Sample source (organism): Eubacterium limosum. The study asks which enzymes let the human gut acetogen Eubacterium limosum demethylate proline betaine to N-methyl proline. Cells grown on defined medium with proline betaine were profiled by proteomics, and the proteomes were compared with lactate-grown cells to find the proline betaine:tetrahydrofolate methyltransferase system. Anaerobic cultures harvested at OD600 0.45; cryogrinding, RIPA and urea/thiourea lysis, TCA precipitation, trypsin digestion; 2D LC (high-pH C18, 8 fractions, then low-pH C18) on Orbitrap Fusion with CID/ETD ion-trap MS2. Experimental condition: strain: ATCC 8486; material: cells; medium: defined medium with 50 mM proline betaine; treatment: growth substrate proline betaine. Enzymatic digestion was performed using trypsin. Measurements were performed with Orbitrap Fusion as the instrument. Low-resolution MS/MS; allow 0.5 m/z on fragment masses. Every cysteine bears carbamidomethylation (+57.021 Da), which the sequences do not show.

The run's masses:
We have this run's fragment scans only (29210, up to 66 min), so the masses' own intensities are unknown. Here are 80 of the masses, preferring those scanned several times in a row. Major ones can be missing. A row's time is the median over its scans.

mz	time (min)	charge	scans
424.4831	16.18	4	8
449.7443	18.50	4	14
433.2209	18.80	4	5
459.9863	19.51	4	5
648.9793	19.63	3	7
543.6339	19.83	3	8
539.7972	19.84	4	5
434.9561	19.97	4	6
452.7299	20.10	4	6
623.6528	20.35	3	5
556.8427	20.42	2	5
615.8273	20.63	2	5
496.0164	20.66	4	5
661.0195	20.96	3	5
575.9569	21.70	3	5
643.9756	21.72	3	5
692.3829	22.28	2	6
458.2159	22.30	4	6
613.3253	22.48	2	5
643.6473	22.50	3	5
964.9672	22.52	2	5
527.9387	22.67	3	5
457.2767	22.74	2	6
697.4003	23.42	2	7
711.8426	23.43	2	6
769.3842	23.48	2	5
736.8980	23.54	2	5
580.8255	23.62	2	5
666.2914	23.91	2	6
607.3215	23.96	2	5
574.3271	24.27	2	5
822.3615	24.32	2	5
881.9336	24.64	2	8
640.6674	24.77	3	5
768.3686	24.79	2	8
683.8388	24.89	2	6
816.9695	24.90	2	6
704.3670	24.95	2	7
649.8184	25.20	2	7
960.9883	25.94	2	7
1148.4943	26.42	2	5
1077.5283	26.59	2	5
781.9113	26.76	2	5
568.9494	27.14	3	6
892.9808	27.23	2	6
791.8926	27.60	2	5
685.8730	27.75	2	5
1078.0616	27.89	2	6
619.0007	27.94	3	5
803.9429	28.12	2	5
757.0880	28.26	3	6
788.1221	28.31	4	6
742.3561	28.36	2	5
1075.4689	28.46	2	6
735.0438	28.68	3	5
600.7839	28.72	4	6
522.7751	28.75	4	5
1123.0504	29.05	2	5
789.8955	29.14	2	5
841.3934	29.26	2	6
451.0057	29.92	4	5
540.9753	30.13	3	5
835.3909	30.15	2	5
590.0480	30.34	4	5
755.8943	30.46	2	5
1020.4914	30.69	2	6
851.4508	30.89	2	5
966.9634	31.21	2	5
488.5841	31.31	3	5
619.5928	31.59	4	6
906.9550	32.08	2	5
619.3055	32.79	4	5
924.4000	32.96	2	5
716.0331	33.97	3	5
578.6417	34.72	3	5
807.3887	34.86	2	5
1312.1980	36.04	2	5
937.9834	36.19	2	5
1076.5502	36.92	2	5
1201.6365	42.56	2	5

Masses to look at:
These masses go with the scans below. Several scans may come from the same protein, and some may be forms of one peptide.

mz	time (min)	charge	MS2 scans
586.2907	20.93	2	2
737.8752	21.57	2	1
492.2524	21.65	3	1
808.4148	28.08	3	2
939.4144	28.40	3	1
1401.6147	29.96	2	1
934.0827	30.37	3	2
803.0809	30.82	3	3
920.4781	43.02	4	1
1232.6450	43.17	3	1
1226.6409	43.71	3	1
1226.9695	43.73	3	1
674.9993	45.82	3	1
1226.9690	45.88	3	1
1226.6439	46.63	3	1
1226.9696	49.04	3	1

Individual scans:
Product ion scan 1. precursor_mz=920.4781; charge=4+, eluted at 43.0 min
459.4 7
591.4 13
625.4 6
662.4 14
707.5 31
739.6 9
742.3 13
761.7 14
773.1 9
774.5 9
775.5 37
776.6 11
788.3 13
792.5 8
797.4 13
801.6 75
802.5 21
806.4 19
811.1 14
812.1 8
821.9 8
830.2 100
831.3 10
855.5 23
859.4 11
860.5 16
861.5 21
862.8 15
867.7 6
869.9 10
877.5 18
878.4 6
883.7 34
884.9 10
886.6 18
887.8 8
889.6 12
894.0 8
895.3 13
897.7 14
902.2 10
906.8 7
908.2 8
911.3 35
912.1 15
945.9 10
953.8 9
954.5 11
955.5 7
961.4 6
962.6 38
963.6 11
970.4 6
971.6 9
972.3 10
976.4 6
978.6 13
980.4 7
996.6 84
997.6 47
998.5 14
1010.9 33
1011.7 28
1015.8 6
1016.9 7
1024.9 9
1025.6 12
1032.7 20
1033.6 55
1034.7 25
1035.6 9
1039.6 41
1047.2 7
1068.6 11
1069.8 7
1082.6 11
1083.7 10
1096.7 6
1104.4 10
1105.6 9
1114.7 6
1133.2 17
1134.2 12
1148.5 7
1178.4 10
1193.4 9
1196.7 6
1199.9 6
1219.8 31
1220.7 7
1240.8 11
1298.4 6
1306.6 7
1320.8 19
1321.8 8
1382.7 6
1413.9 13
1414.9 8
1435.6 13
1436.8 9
Suggested sequence: VAELIVEEIPN(+0.98)GACLQLGIGGMPNAVGSLIAESDLK (prob. 85%)
Fragment ions:
m/z 591.4: y5
m/z 625.4: b6
m/z 662.4: y6
m/z 707.5: y14^2+
m/z 773.1: y15^2+
m/z 775.5: y7
m/z 776.6: y7 M+1
m/z 801.6: y16^2+
m/z 830.2: y17^2+
m/z 883.7: b8
m/z 884.9: b8 M+1
m/z 886.6: y18^2+
m/z 954.5: b18^2+
m/z 971.6: y20^2+
m/z 978.6: b9-H2O
m/z 996.6: b9
m/z 997.6: b9 M+1
m/z 1010.9: b19^2+
m/z 1032.7: y10
m/z 1039.6: b20^2+
m/z 1114.7: y11-NH3
m/z 1413.9: y14
m/z 1414.9: y14 M+1

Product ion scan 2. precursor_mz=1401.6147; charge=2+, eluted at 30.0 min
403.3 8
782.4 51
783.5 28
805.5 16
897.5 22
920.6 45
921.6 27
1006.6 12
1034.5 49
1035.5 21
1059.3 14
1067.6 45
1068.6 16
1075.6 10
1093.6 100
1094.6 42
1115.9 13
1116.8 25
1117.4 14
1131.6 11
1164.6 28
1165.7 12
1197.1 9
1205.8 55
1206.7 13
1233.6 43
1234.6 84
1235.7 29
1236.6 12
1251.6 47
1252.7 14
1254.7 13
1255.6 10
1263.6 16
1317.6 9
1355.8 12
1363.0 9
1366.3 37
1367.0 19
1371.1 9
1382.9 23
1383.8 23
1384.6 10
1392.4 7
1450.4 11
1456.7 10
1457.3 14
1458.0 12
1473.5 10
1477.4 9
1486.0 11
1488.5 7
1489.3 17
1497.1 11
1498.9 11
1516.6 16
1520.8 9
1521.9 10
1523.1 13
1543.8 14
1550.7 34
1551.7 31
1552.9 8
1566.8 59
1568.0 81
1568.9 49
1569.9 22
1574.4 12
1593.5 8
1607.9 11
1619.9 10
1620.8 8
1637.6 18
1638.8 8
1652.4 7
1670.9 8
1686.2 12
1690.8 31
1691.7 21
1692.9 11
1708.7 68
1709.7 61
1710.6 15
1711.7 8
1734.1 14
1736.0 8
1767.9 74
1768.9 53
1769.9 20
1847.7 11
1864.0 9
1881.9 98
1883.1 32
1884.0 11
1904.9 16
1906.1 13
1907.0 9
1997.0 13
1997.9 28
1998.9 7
Suggested sequence: LYDYIHDNPQCMSAPVDYTN(+0.98)DIR picked at isotope +1 (prob. 65%)
Fragment ions:
m/z 403.3: y3
m/z 782.4: y6
m/z 783.5: y6 M+1
m/z 805.5: b6
m/z 897.5: y7
m/z 920.6: b7
m/z 921.6: b7 M+1
m/z 1006.6: a8
m/z 1034.5: b8
m/z 1035.5: b8 M+1
m/z 1067.6: y18^2+
m/z 1075.6: y9-H2O
m/z 1093.6: y9
m/z 1094.6: y9 M+1
m/z 1131.6: b9
m/z 1164.6: y10
m/z 1165.7: y10 M+1
m/z 1205.8: y20^2+
m/z 1234.6: y11-NH3
m/z 1235.7: y11-NH3 M+1
m/z 1251.6: y11
m/z 1252.7: y11 M+1
m/z 1392.4: prec-H2O^2+
m/z 1550.7: b12
m/z 1551.7: b12 M+1
m/z 1637.6: b13
m/z 1638.8: b13 M+1
m/z 1670.9: y14
m/z 1690.8: b14-H2O
m/z 1708.7: b14
m/z 1709.7: b14 M+1
m/z 1767.9: y15
m/z 1768.9: y15 M+1
m/z 1881.9: y16
m/z 1883.1: y16 M+1
m/z 1904.9: b16
m/z 1997.0: y17

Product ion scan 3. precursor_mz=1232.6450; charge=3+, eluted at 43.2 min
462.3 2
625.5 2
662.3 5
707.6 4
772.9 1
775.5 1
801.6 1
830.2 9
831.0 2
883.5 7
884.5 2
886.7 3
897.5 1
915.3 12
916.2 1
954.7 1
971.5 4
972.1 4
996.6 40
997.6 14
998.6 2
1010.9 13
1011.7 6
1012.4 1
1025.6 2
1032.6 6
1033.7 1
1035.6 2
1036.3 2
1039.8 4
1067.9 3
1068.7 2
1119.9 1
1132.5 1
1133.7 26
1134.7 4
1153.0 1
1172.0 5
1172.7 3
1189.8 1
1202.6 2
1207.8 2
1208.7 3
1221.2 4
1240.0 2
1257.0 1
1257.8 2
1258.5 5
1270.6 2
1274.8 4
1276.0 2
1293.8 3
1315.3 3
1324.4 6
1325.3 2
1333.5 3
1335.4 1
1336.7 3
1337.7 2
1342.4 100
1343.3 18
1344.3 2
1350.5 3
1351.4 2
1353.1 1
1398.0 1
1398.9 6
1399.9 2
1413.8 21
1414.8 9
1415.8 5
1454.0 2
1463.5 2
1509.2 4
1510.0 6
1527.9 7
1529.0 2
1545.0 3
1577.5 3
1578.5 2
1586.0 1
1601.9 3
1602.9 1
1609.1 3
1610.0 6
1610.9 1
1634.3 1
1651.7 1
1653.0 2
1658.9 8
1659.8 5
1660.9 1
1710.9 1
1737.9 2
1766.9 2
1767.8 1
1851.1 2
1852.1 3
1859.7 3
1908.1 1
Suggested sequence: VAELIVEEIP(+15.99)NGACLQLGIGGMPNAVGSLIAESDLK picked at isotope +2 (prob. 60%); or VAELIVEEIPN(+0.98)GACLQLGIGGM(+15.99)PNAVGSLIAESDLK picked at isotope +1 (prob. 25%)
Fragment ions (first sequence):
m/z 662.3: y6
m/z 830.2: y17^2+
m/z 883.5: b8
m/z 884.5: b8 M+1
m/z 886.7: y18^2+
m/z 915.3: y19^2+
m/z 971.5: y20^2+
m/z 996.6: b9
m/z 997.6: b9 M+1
m/z 1032.6: y10
m/z 1033.7: y10 M+1
m/z 1035.6: y21^2+
m/z 1413.8: y14
m/z 1414.8: y14 M+1
m/z 1601.9: y16
m/z 1602.9: y16 M+1
m/z 1658.9: y17
m/z 1659.8: y17 M+1

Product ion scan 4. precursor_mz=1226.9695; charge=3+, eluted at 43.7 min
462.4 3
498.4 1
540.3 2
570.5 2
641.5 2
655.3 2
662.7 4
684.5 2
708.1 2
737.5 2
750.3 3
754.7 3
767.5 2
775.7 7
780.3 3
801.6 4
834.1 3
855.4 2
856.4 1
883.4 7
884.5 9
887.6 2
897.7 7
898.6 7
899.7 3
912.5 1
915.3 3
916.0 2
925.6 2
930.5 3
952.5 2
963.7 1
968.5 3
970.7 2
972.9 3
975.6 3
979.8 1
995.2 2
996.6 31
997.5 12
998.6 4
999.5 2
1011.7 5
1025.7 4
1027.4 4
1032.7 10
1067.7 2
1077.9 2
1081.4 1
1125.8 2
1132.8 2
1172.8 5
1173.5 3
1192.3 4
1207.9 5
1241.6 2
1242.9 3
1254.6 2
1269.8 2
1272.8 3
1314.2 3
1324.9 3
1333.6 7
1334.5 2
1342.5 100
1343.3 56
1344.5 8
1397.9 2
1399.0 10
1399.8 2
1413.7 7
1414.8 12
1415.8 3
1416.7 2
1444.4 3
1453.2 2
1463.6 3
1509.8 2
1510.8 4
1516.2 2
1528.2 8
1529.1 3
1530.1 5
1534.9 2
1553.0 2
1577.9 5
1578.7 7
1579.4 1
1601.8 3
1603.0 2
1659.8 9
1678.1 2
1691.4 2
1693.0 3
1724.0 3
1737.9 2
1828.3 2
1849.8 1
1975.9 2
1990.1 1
Same neutral mass as scan 1, in a different charge state. A modification may sit on another residue here, which would move the fragments between the two sites. Recurring here: that scan's b8, b9 and y10.
Suggested sequence: VAELIVEEIPNGACLQLGIGGMPN(+0.98)AVGSLIAESDLK (prob. 75%)
Fragment ions:
m/z 462.4: y4
m/z 708.1: y14^2+
m/z 883.4: b8
m/z 975.6: y9
m/z 996.6: b9
m/z 997.5: b9 M+1
m/z 1032.7: y10
m/z 1067.7: b21^2+
m/z 1207.9: b11
m/z 1342.5: y27^2+
m/z 1399.0: y28^2+
m/z 1414.8: y14
m/z 1415.8: y14 M+1
m/z 1528.2: y30^2+
m/z 1659.8: y17

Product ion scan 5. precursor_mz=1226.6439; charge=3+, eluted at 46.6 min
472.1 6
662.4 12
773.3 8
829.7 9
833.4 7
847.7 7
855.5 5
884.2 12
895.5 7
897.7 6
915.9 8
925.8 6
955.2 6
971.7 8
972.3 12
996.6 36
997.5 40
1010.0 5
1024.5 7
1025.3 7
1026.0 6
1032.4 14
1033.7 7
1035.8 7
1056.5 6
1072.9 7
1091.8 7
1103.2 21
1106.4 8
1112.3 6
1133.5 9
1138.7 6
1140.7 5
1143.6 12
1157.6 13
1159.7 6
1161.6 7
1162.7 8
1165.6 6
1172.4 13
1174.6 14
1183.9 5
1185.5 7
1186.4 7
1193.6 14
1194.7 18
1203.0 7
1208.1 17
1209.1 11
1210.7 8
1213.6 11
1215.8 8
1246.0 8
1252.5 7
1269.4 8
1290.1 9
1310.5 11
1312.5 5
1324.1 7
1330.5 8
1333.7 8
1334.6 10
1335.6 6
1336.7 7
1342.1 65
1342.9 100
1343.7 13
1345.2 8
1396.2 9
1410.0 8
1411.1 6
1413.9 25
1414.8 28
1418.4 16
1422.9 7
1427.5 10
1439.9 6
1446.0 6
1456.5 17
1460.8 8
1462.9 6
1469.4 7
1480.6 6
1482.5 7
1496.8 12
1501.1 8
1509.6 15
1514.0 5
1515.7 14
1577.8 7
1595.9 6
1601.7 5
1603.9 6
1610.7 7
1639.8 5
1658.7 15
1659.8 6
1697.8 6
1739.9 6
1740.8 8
Compared with scan 1, the neutral mass is about 0.97 Da lighter. Shared peaks include scan 1's b9, y6, y10, y14 and y20^2+.
Suggested sequence: VAELIVEEIPNGACLQLGIGGMPNAVGSLIAESDLK (prob. 90%)
Fragment ions:
m/z 662.4: y6
m/z 971.7: y20^2+
m/z 996.6: b9
m/z 1032.4: y10
m/z 1035.8: y21^2+
m/z 1133.5: b22^2+
m/z 1172.4: y23^2+
m/z 1208.1: y24^2+
m/z 1342.1: y27^2+
m/z 1396.2: b28^2+
m/z 1413.9: y14
m/z 1414.8: y14 M+1
m/z 1462.9: y29^2+
m/z 1658.7: y17
m/z 1659.8: y17 M+1

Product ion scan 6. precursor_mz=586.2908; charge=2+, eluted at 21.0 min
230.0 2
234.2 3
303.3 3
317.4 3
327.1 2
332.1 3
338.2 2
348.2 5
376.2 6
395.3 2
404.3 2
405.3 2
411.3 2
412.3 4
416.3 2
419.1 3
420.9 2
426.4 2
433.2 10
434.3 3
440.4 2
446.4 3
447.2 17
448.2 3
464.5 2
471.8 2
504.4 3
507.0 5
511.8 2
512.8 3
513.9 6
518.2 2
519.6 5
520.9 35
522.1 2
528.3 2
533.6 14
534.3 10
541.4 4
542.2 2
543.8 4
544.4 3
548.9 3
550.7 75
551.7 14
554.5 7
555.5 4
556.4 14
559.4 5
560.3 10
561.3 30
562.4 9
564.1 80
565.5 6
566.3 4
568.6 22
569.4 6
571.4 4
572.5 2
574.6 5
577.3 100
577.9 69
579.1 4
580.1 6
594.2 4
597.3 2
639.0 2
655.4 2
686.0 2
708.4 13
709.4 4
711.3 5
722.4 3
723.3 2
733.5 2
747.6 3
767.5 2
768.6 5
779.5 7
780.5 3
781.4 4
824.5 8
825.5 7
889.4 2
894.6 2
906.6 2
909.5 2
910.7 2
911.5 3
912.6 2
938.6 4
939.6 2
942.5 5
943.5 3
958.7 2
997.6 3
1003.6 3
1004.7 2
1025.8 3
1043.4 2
Suggested sequence: QTYAFGAGTQK (prob. 99%)
Fragment ions:
m/z 230.0: b2
m/z 433.2: y4
m/z 434.3: y4 M+1
m/z 447.2: b4-NH3
m/z 448.2: b4-NH3 M+1
m/z 504.4: y5
m/z 561.3: y6
m/z 562.4: y6 M+1
m/z 577.3: prec-H2O^2+
m/z 594.2: b5-NH3
m/z 708.4: y7
m/z 709.4: y7 M+1
m/z 942.5: y9
m/z 943.5: y9 M+1
m/z 1043.4: y10

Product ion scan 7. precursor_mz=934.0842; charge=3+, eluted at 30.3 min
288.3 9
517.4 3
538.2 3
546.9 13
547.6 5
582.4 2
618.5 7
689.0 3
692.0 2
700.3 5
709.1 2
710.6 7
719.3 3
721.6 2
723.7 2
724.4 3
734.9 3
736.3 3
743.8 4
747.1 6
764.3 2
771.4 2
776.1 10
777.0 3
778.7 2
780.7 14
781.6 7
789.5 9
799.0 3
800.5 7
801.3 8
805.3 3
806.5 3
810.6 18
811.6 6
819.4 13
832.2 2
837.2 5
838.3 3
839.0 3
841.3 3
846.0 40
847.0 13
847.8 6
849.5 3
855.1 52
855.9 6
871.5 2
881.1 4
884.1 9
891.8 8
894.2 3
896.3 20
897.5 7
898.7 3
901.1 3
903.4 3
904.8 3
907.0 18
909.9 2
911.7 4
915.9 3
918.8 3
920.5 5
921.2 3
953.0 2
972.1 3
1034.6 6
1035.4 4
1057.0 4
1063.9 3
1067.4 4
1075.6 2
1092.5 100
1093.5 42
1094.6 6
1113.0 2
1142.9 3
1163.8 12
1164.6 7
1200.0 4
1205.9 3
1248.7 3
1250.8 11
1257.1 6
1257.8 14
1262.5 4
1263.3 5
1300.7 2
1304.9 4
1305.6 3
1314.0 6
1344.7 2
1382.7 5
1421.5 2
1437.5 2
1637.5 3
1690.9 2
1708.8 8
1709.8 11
Suggested sequence: LYDYIHDNPQCMSAPVDYTNDIR (prob. 99%)
Fragment ions:
m/z 288.3: y2
m/z 517.4: y4
m/z 546.9: y9^2+
m/z 618.5: y5
m/z 710.6: b11^2+
m/z 771.4: y13^2+
m/z 776.1: b12^2+
m/z 810.6: b13-H2O^2+
m/z 819.4: b13^2+
m/z 846.0: b14-H2O^2+
m/z 855.1: b14^2+
m/z 884.1: y15^2+
m/z 896.3: y7
m/z 897.5: y7 M+1
m/z 920.5: b7
m/z 953.0: b16^2+
m/z 1034.6: b8
m/z 1035.4: b8 M+1
m/z 1075.6: y9-NH3
m/z 1092.5: y9
m/z 1093.5: y9 M+1
m/z 1163.8: y10
m/z 1164.6: y10 M+1
m/z 1250.8: y11
m/z 1708.8: b14

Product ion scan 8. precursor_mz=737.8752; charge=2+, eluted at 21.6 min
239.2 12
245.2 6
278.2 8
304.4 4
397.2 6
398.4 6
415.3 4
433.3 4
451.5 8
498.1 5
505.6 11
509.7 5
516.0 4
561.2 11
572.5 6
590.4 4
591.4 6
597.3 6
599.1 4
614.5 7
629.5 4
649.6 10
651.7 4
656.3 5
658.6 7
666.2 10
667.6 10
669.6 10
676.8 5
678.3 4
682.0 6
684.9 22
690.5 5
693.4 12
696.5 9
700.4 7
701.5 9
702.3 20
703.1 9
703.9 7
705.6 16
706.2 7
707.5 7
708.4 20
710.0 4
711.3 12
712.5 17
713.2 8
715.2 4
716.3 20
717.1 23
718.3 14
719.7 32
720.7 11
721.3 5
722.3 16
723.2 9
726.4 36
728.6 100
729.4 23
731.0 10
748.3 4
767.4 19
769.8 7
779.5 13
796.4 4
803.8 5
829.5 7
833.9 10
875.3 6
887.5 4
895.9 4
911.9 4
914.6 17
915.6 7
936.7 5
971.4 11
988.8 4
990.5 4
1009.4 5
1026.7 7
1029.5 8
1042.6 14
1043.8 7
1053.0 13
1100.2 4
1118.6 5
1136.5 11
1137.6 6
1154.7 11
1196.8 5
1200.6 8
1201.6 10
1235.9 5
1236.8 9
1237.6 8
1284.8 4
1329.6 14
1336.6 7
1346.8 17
Compared with scan 6, the neutral mass is about 303.17 Da heavier. The peaks in common include that scan's y4, y6 and y7.
Suggested sequence: FRQTYAFGAGTQK (prob. 99%)
Fragment ions:
m/z 433.3: y4
m/z 561.2: y6
m/z 678.3: b5-H2O
m/z 708.4: y7
m/z 728.6: prec-H2O^2+
m/z 767.4: b6
m/z 779.5: y8
m/z 914.6: b7
m/z 915.6: b7 M+1
m/z 971.4: b8
m/z 1042.6: b9
m/z 1200.6: b11

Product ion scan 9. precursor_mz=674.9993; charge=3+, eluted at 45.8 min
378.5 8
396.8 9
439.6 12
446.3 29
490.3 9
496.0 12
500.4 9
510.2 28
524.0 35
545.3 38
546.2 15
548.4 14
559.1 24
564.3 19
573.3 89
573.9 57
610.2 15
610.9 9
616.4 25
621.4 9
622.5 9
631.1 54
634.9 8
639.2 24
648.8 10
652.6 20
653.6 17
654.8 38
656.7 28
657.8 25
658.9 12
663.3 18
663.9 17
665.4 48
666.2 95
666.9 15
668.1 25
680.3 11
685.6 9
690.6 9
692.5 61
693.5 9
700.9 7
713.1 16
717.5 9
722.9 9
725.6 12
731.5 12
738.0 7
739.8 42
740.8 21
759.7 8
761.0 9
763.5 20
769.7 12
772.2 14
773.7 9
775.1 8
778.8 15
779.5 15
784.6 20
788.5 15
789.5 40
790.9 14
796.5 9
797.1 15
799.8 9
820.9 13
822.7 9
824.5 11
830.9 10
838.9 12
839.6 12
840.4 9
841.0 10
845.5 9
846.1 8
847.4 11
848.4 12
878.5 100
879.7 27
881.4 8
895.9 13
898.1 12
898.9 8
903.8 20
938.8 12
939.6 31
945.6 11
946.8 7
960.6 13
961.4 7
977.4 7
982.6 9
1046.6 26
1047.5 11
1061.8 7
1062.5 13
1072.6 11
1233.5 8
Suggested sequence: DLGVHTEMYVDAFVDIAK (prob. 99%)
Fragment ions:
m/z 446.3: y4
m/z 524.0: b9^2+
m/z 545.3: y5
m/z 546.2: y5 M+1
m/z 573.3: b10^2+
m/z 631.1: b11^2+
m/z 666.2: b12^2+
m/z 692.5: y6
m/z 693.5: y6 M+1
m/z 700.9: y12^2+
m/z 739.8: b13^2+
m/z 763.5: y7
m/z 789.5: b14^2+
m/z 878.5: y8
m/z 898.1: y16^2+
m/z 1046.6: b9
m/z 1047.5: b9 M+1

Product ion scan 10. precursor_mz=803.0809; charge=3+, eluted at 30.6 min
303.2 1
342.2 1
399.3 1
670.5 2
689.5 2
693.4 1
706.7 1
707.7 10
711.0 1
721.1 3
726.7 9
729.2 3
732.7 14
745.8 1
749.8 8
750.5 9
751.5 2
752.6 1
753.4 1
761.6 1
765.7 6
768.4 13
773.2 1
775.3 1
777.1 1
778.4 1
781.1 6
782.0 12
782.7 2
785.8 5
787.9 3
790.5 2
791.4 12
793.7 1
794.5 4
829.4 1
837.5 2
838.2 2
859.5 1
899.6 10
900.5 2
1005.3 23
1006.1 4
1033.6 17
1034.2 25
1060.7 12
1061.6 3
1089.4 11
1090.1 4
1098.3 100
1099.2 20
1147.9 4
Suggested sequence: IVEGPNPLMAELGAGGPATDVDKR (prob. 90%)
Fragment ions:
m/z 670.5: y20^3+
m/z 729.2: y15^2+
m/z 732.7: y22^3+
m/z 765.7: y23^3+
m/z 794.5: y16^2+
m/z 899.6: y18^2+
m/z 1005.3: y20^2+
m/z 1033.6: y21^2+
m/z 1089.4: y22-H2O^2+ or y22-NH3^2+
m/z 1098.3: y22^2+
m/z 1147.9: y23^2+

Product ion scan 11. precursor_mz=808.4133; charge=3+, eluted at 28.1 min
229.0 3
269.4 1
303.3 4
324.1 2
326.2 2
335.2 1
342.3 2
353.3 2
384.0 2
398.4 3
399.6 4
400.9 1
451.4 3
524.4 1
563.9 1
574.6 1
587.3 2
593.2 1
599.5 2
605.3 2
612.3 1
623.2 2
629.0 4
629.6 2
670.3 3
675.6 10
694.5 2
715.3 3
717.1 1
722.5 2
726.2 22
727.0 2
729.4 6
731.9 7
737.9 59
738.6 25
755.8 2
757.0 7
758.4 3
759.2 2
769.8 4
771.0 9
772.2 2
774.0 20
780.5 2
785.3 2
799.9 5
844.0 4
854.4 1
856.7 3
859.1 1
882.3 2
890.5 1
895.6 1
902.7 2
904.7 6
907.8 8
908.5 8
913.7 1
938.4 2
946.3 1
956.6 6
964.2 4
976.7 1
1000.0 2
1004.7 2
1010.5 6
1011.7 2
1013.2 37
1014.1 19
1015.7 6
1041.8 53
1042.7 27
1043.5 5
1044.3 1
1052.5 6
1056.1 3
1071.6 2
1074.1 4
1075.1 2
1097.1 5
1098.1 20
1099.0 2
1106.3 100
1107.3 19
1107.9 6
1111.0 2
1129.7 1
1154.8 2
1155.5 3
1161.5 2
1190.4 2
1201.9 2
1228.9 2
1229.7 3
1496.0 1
Compared with scan 10, this peptide measures about 16.00 Da heavier. Shifted by that mass, divided by the ion's charge: that scan's y18^2+ to 907.8, y20^2+ to 1013.2, y20^3+ to 675.6, y21^2+ to 1041.8, y22^2+ to 1106.3.
Suggested sequence: IVEGPNPLM(+15.99)AELGAGGPATDVDKR (prob. 99%)
Fragment ions:
m/z 303.3: y2
m/z 324.1: b3-H2O
m/z 451.4: y8^2+
m/z 629.0: y13^2+
m/z 675.6: y20^3+
m/z 737.9: y22^3+
m/z 771.0: y23^3+
m/z 907.8: y18^2+
m/z 1010.5: a10
m/z 1013.2: y20^2+
m/z 1015.7: y10
m/z 1041.8: y21^2+
m/z 1097.1: y22-H2O^2+
m/z 1106.3: y22^2+
m/z 1155.5: y23^2+

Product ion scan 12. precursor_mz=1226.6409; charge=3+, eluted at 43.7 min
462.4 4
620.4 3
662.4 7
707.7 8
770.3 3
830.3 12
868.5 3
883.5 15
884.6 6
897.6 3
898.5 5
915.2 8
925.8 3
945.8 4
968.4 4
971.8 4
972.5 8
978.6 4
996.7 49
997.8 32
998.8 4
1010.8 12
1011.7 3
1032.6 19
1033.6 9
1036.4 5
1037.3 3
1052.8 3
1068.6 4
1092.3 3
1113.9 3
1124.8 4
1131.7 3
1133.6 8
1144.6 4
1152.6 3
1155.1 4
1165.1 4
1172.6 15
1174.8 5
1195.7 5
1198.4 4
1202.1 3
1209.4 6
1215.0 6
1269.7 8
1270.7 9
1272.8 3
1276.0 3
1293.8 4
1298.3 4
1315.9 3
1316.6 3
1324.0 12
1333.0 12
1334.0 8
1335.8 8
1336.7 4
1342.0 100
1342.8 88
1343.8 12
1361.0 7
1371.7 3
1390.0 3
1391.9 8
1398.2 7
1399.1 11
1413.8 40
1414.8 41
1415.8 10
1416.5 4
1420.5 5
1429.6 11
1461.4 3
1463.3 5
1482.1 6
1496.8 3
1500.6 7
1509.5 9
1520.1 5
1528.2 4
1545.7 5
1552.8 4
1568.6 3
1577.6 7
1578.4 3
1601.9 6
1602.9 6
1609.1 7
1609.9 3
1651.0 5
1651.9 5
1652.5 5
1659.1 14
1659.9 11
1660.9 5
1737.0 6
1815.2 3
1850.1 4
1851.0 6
Same precursor as scan 5, but 3 min earlier. Recurring here: scan 5's b9, y6, y10, y14, y17, y20^2+ and y27^2+.
Suggested sequence: VAELIVEEIPNGACLQLGIGGMPNAVGSLIAESDLK (prob. 90%)
Fragment ions:
m/z 462.4: y4
m/z 662.4: y6
m/z 707.7: y14^2+
m/z 830.3: y17^2+
m/z 883.5: b8
m/z 884.6: b8 M+1
m/z 915.2: y19^2+
m/z 971.8: y20^2+
m/z 978.6: b9-H2O
m/z 996.7: b9
m/z 997.8: b9 M+1
m/z 1010.8: b19^2+
m/z 1032.6: y10
m/z 1033.6: y10 M+1
m/z 1092.3: y22^2+
m/z 1131.7: y11
m/z 1172.6: y23^2+ or b23-H2O^2+
m/z 1324.0: b26^2+
m/z 1333.0: y27-H2O^2+
m/z 1335.8: b13
m/z 1336.7: b13 M+1
m/z 1342.0: y27^2+
m/z 1413.8: y14
m/z 1414.8: y14 M+1
m/z 1601.9: y16
m/z 1602.9: y16 M+1
m/z 1652.5: b33^2+
m/z 1659.1: y17
m/z 1659.9: y17 M+1
m/z 1737.0: b16
m/z 1850.1: b17

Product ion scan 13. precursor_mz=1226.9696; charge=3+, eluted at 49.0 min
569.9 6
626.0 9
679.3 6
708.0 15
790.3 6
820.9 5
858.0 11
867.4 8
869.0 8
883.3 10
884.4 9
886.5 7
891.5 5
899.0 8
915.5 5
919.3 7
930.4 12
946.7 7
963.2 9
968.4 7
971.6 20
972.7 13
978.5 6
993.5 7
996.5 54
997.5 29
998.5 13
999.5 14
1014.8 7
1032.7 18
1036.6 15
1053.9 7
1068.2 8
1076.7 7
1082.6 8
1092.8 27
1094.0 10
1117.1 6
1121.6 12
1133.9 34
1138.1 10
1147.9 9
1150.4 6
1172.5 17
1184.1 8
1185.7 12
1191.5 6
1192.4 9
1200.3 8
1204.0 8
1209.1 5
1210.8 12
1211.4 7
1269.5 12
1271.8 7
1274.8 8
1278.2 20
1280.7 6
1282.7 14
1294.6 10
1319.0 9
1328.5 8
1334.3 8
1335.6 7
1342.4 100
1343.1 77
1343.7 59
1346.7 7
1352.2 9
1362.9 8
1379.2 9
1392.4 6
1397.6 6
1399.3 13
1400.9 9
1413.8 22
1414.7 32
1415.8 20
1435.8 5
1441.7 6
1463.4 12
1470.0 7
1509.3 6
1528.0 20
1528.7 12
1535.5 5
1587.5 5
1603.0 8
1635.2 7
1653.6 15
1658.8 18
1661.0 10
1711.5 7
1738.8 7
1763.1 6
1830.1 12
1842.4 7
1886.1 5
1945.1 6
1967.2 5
Same neutral mass as scan 1, at another charge, but 6 min later. A modification may sit on another residue here, which would move the fragments between the two sites. Recurring here: that scan's b8, b9, y10 and y14^2+.
Suggested sequence: VAELIVEEIPNGACLQLGIGGMPN(+0.98)AVGSLIAESDLK (prob. 70%); or VAELIVEEIPNGACLQ(+0.98)LGIGGMPNAVGSLIAESDLK (prob. 5%)
Positional isomers that this scan does not fully resolve.
Fragment ions (first sequence):
m/z 708.0: y14^2+
m/z 883.3: b8
m/z 915.5: y19^2+
m/z 963.2: y20-H2O^2+
m/z 978.5: b9-H2O
m/z 996.5: b9
m/z 997.5: b9 M+1
m/z 1032.7: y10
m/z 1092.8: y22^2+
m/z 1172.5: y23^2+ or b23-H2O^2+
m/z 1185.7: y12-NH3
m/z 1274.8: b25^2+
m/z 1335.6: b13
m/z 1342.4: y27^2+
m/z 1343.7: b27-H2O^2+
m/z 1414.7: y14
m/z 1415.8: y14 M+1
m/z 1463.4: y29^2+
m/z 1509.3: b30^2+
m/z 1528.0: y30^2+
m/z 1603.0: y16
m/z 1830.1: y19

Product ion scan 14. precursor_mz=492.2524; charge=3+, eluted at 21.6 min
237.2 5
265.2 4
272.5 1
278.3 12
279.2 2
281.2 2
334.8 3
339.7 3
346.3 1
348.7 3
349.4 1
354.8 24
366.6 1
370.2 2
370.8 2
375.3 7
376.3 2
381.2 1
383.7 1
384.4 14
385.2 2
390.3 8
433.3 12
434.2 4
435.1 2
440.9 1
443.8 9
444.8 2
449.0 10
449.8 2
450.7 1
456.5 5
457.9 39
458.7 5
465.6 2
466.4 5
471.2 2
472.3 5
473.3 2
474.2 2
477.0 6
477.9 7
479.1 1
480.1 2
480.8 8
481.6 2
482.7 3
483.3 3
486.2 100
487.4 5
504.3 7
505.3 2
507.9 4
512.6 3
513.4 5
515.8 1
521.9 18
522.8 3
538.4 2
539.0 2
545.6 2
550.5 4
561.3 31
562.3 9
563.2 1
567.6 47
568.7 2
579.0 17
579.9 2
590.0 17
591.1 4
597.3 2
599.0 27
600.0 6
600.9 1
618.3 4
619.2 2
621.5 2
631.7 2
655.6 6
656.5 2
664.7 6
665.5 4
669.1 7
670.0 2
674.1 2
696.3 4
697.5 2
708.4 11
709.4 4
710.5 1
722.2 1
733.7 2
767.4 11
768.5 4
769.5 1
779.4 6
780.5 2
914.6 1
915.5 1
The same neutral mass as scan 8, at another charge and at about the same time. Shared peaks include that scan's b6, y4, y6, y7 and y8.
Suggested sequence: FRQTYAFGAGTQK (prob. 99%)
Fragment ions:
m/z 281.2: y6^2+
m/z 354.8: y7^2+
m/z 384.4: b6^2+
m/z 390.3: y8^2+
m/z 433.3: y4
m/z 434.2: y4 M+1
m/z 449.0: b7-H2O^2+
m/z 457.9: b7^2+
m/z 504.3: y5
m/z 521.9: b9^2+
m/z 561.3: y6
m/z 562.3: y6 M+1
m/z 696.3: b5
m/z 697.5: b5 M+1
m/z 708.4: y7
m/z 709.4: y7 M+1
m/z 767.4: b6
m/z 768.5: b6 M+1
m/z 779.4: y8
m/z 780.5: y8 M+1

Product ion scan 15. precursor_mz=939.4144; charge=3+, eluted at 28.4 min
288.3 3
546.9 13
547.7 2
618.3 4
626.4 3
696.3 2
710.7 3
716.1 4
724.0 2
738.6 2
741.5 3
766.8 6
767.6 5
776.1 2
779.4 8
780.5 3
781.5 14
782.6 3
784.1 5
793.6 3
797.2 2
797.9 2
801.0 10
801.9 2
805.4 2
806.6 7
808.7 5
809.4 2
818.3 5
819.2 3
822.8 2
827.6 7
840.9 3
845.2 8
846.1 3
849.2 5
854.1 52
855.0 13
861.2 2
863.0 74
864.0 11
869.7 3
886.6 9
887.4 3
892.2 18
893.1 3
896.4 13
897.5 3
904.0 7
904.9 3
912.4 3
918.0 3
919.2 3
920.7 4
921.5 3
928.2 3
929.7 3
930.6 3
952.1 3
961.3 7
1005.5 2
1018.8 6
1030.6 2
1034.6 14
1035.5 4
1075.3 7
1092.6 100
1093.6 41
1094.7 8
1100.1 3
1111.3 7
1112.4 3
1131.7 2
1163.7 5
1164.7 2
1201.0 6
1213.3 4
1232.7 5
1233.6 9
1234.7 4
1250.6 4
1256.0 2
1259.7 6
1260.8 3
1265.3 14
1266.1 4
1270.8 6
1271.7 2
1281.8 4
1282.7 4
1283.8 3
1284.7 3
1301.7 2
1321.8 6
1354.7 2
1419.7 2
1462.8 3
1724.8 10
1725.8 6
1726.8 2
Relative to scan 7, this peptide measures about 15.99 Da heavier. Shared peaks include scan 7's b8, y2, y7, y9, y9^2+, y10 and y11. Shifted by that mass, divided by the ion's charge: scan 7's b14 to 1724.8, b14^2+ to 863.0, y13^2+ to 779.4, y15^2+ to 892.2.
Suggested sequence: LYDYIHDNPQCM(+15.99)SAPVDYTNDIR (prob. 99%)
Fragment ions:
m/z 288.3: y2
m/z 546.9: y9^2+
m/z 779.4: y13^2+
m/z 781.5: y6
m/z 782.6: y6 M+1
m/z 805.4: b6
m/z 854.1: b14-H2O^2+
m/z 863.0: b14^2+
m/z 892.2: y15^2+
m/z 896.4: y7
m/z 897.5: y7 M+1
m/z 1034.6: b8
m/z 1035.5: b8 M+1
m/z 1092.6: y9
m/z 1093.6: y9 M+1
m/z 1100.1: b18^2+
m/z 1163.7: y10
m/z 1164.7: y10 M+1
m/z 1213.3: y20^2+
m/z 1232.7: y11-H2O
m/z 1233.6: y11-NH3
m/z 1234.7: y11-NH3 M+1
m/z 1250.6: y11
m/z 1259.7: b10
m/z 1260.8: b10 M+1
m/z 1265.3: b21^2+
m/z 1321.8: b22^2+
m/z 1419.7: b11
m/z 1724.8: b14
m/z 1725.8: b14 M+1

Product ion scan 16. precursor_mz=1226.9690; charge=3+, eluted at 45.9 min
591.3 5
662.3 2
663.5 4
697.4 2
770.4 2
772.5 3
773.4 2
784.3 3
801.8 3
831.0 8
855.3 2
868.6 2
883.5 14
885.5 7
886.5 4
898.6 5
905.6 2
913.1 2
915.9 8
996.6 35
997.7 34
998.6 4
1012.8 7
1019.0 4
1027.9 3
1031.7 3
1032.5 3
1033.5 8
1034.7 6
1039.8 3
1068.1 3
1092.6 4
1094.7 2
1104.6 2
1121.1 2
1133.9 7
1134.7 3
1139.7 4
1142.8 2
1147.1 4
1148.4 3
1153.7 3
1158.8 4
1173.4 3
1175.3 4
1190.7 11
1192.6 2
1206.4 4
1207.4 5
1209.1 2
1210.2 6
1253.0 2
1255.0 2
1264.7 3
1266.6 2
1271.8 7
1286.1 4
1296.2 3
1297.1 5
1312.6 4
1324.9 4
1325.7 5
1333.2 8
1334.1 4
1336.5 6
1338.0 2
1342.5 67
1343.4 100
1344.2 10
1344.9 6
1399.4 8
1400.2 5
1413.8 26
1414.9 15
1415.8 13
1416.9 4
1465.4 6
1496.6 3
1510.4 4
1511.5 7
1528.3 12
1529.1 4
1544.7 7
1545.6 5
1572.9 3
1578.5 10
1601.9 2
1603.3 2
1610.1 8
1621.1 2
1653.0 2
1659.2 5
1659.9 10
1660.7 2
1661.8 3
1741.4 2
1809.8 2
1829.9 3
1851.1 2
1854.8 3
Same neutral mass as scan 1, at another charge, but 3 min later. Recurring here: scan 1's b8, b9, y5, y6 and y14.
Suggested sequence: VAELIVEEIPN(+0.98)GACLQLGIGGMPNAVGSLIAESDLK (prob. 65%); or VAELIVEEIPNGACLQLGIGGMPN(+0.98)AVGSLIAESDLK (prob. 5%)
Positional isomers that this scan does not fully resolve.
Fragment ions (first sequence):
m/z 591.3: y5
m/z 662.3: y6
m/z 883.5: b8
m/z 996.6: b9
m/z 1068.1: b21^2+
m/z 1190.7: b11-H2O
m/z 1342.5: y27^2+
m/z 1413.8: y14
m/z 1414.9: y14 M+1
m/z 1601.9: y16
m/z 1851.1: b17

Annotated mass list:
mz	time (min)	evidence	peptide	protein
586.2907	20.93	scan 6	QTYAFGAGTQK	Butyryl-CoA:acetate CoA-transferase (A0AAC9QXY4)
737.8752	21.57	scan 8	FRQTYAFGAGTQK	Butyryl-CoA:acetate CoA-transferase (A0AAC9QXY4)
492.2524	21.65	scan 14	FRQTYAFGAGTQK	Butyryl-CoA:acetate CoA-transferase (A0AAC9QXY4)
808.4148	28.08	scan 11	IVEGPNPLM(+15.99)AELGAGGPATDVDKR	Butyryl-CoA:acetate CoA-transferase (A0AAC9QXY4)
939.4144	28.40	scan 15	LYDYIHDNPQCM(+15.99)SAPVDYTNDIR	Butyryl-CoA:acetate CoA-transferase (A0AAC9QXY4)
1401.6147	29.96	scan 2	LYDYIHDNPQCMSAPVDYTN(+0.98)DIR picked at isotope +1 (uncertain)	Butyryl-CoA:acetate CoA-transferase (A0AAC9QXY4), if the peptide is right
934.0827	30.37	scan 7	LYDYIHDNPQCMSAPVDYTNDIR	Butyryl-CoA:acetate CoA-transferase (A0AAC9QXY4)
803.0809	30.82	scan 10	IVEGPNPLMAELGAGGPATDVDKR	Butyryl-CoA:acetate CoA-transferase (A0AAC9QXY4)
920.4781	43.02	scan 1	VAELIVEEIPN(+0.98)GACLQLGIGGMPNAVGSLIAESDLK	Butyryl-CoA:acetate CoA-transferase (A0AAC9QXY4)
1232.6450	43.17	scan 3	VAELIVEEIP(+15.99)NGACLQLGIGGMPNAVGSLIAESDLK picked at isotope +2 (modification uncertain)	Butyryl-CoA:acetate CoA-transferase (A0AAC9QXY4)
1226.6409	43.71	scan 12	VAELIVEEIPNGACLQLGIGGMPNAVGSLIAESDLK	Butyryl-CoA:acetate CoA-transferase (A0AAC9QXY4)
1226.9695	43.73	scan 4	VAELIVEEIPNGACLQLGIGGMPN(+0.98)AVGSLIAESDLK (uncertain)	Butyryl-CoA:acetate CoA-transferase (A0AAC9QXY4), if the peptide is right
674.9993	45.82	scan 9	DLGVHTEMYVDAFVDIAK	Butyryl-CoA:acetate CoA-transferase (A0AAC9QXY4)
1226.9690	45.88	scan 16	VAELIVEEIPN(+0.98)GACLQLGIGGMPNAVGSLIAESDLK (uncertain)	Butyryl-CoA:acetate CoA-transferase (A0AAC9QXY4), if the peptide is right
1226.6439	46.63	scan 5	VAELIVEEIPNGACLQLGIGGMPNAVGSLIAESDLK	Butyryl-CoA:acetate CoA-transferase (A0AAC9QXY4)
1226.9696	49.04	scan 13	VAELIVEEIPNGACLQLGIGGMPN(+0.98)AVGSLIAESDLK (uncertain)	Butyryl-CoA:acetate CoA-transferase (A0AAC9QXY4), if the peptide is right

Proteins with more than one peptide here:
- Scans 1, 3, 5, 6, 7, 8, 9, 10, 11, 12, 14 and 15: 6 peptides of Butyryl-CoA:acetate CoA-transferase (B2M23_20590, A0AAC9QXY4). These scans cover residues 181-258 and 272-307 of its 450 residues. Scans 2, 4, 13 and 16 may belong here too.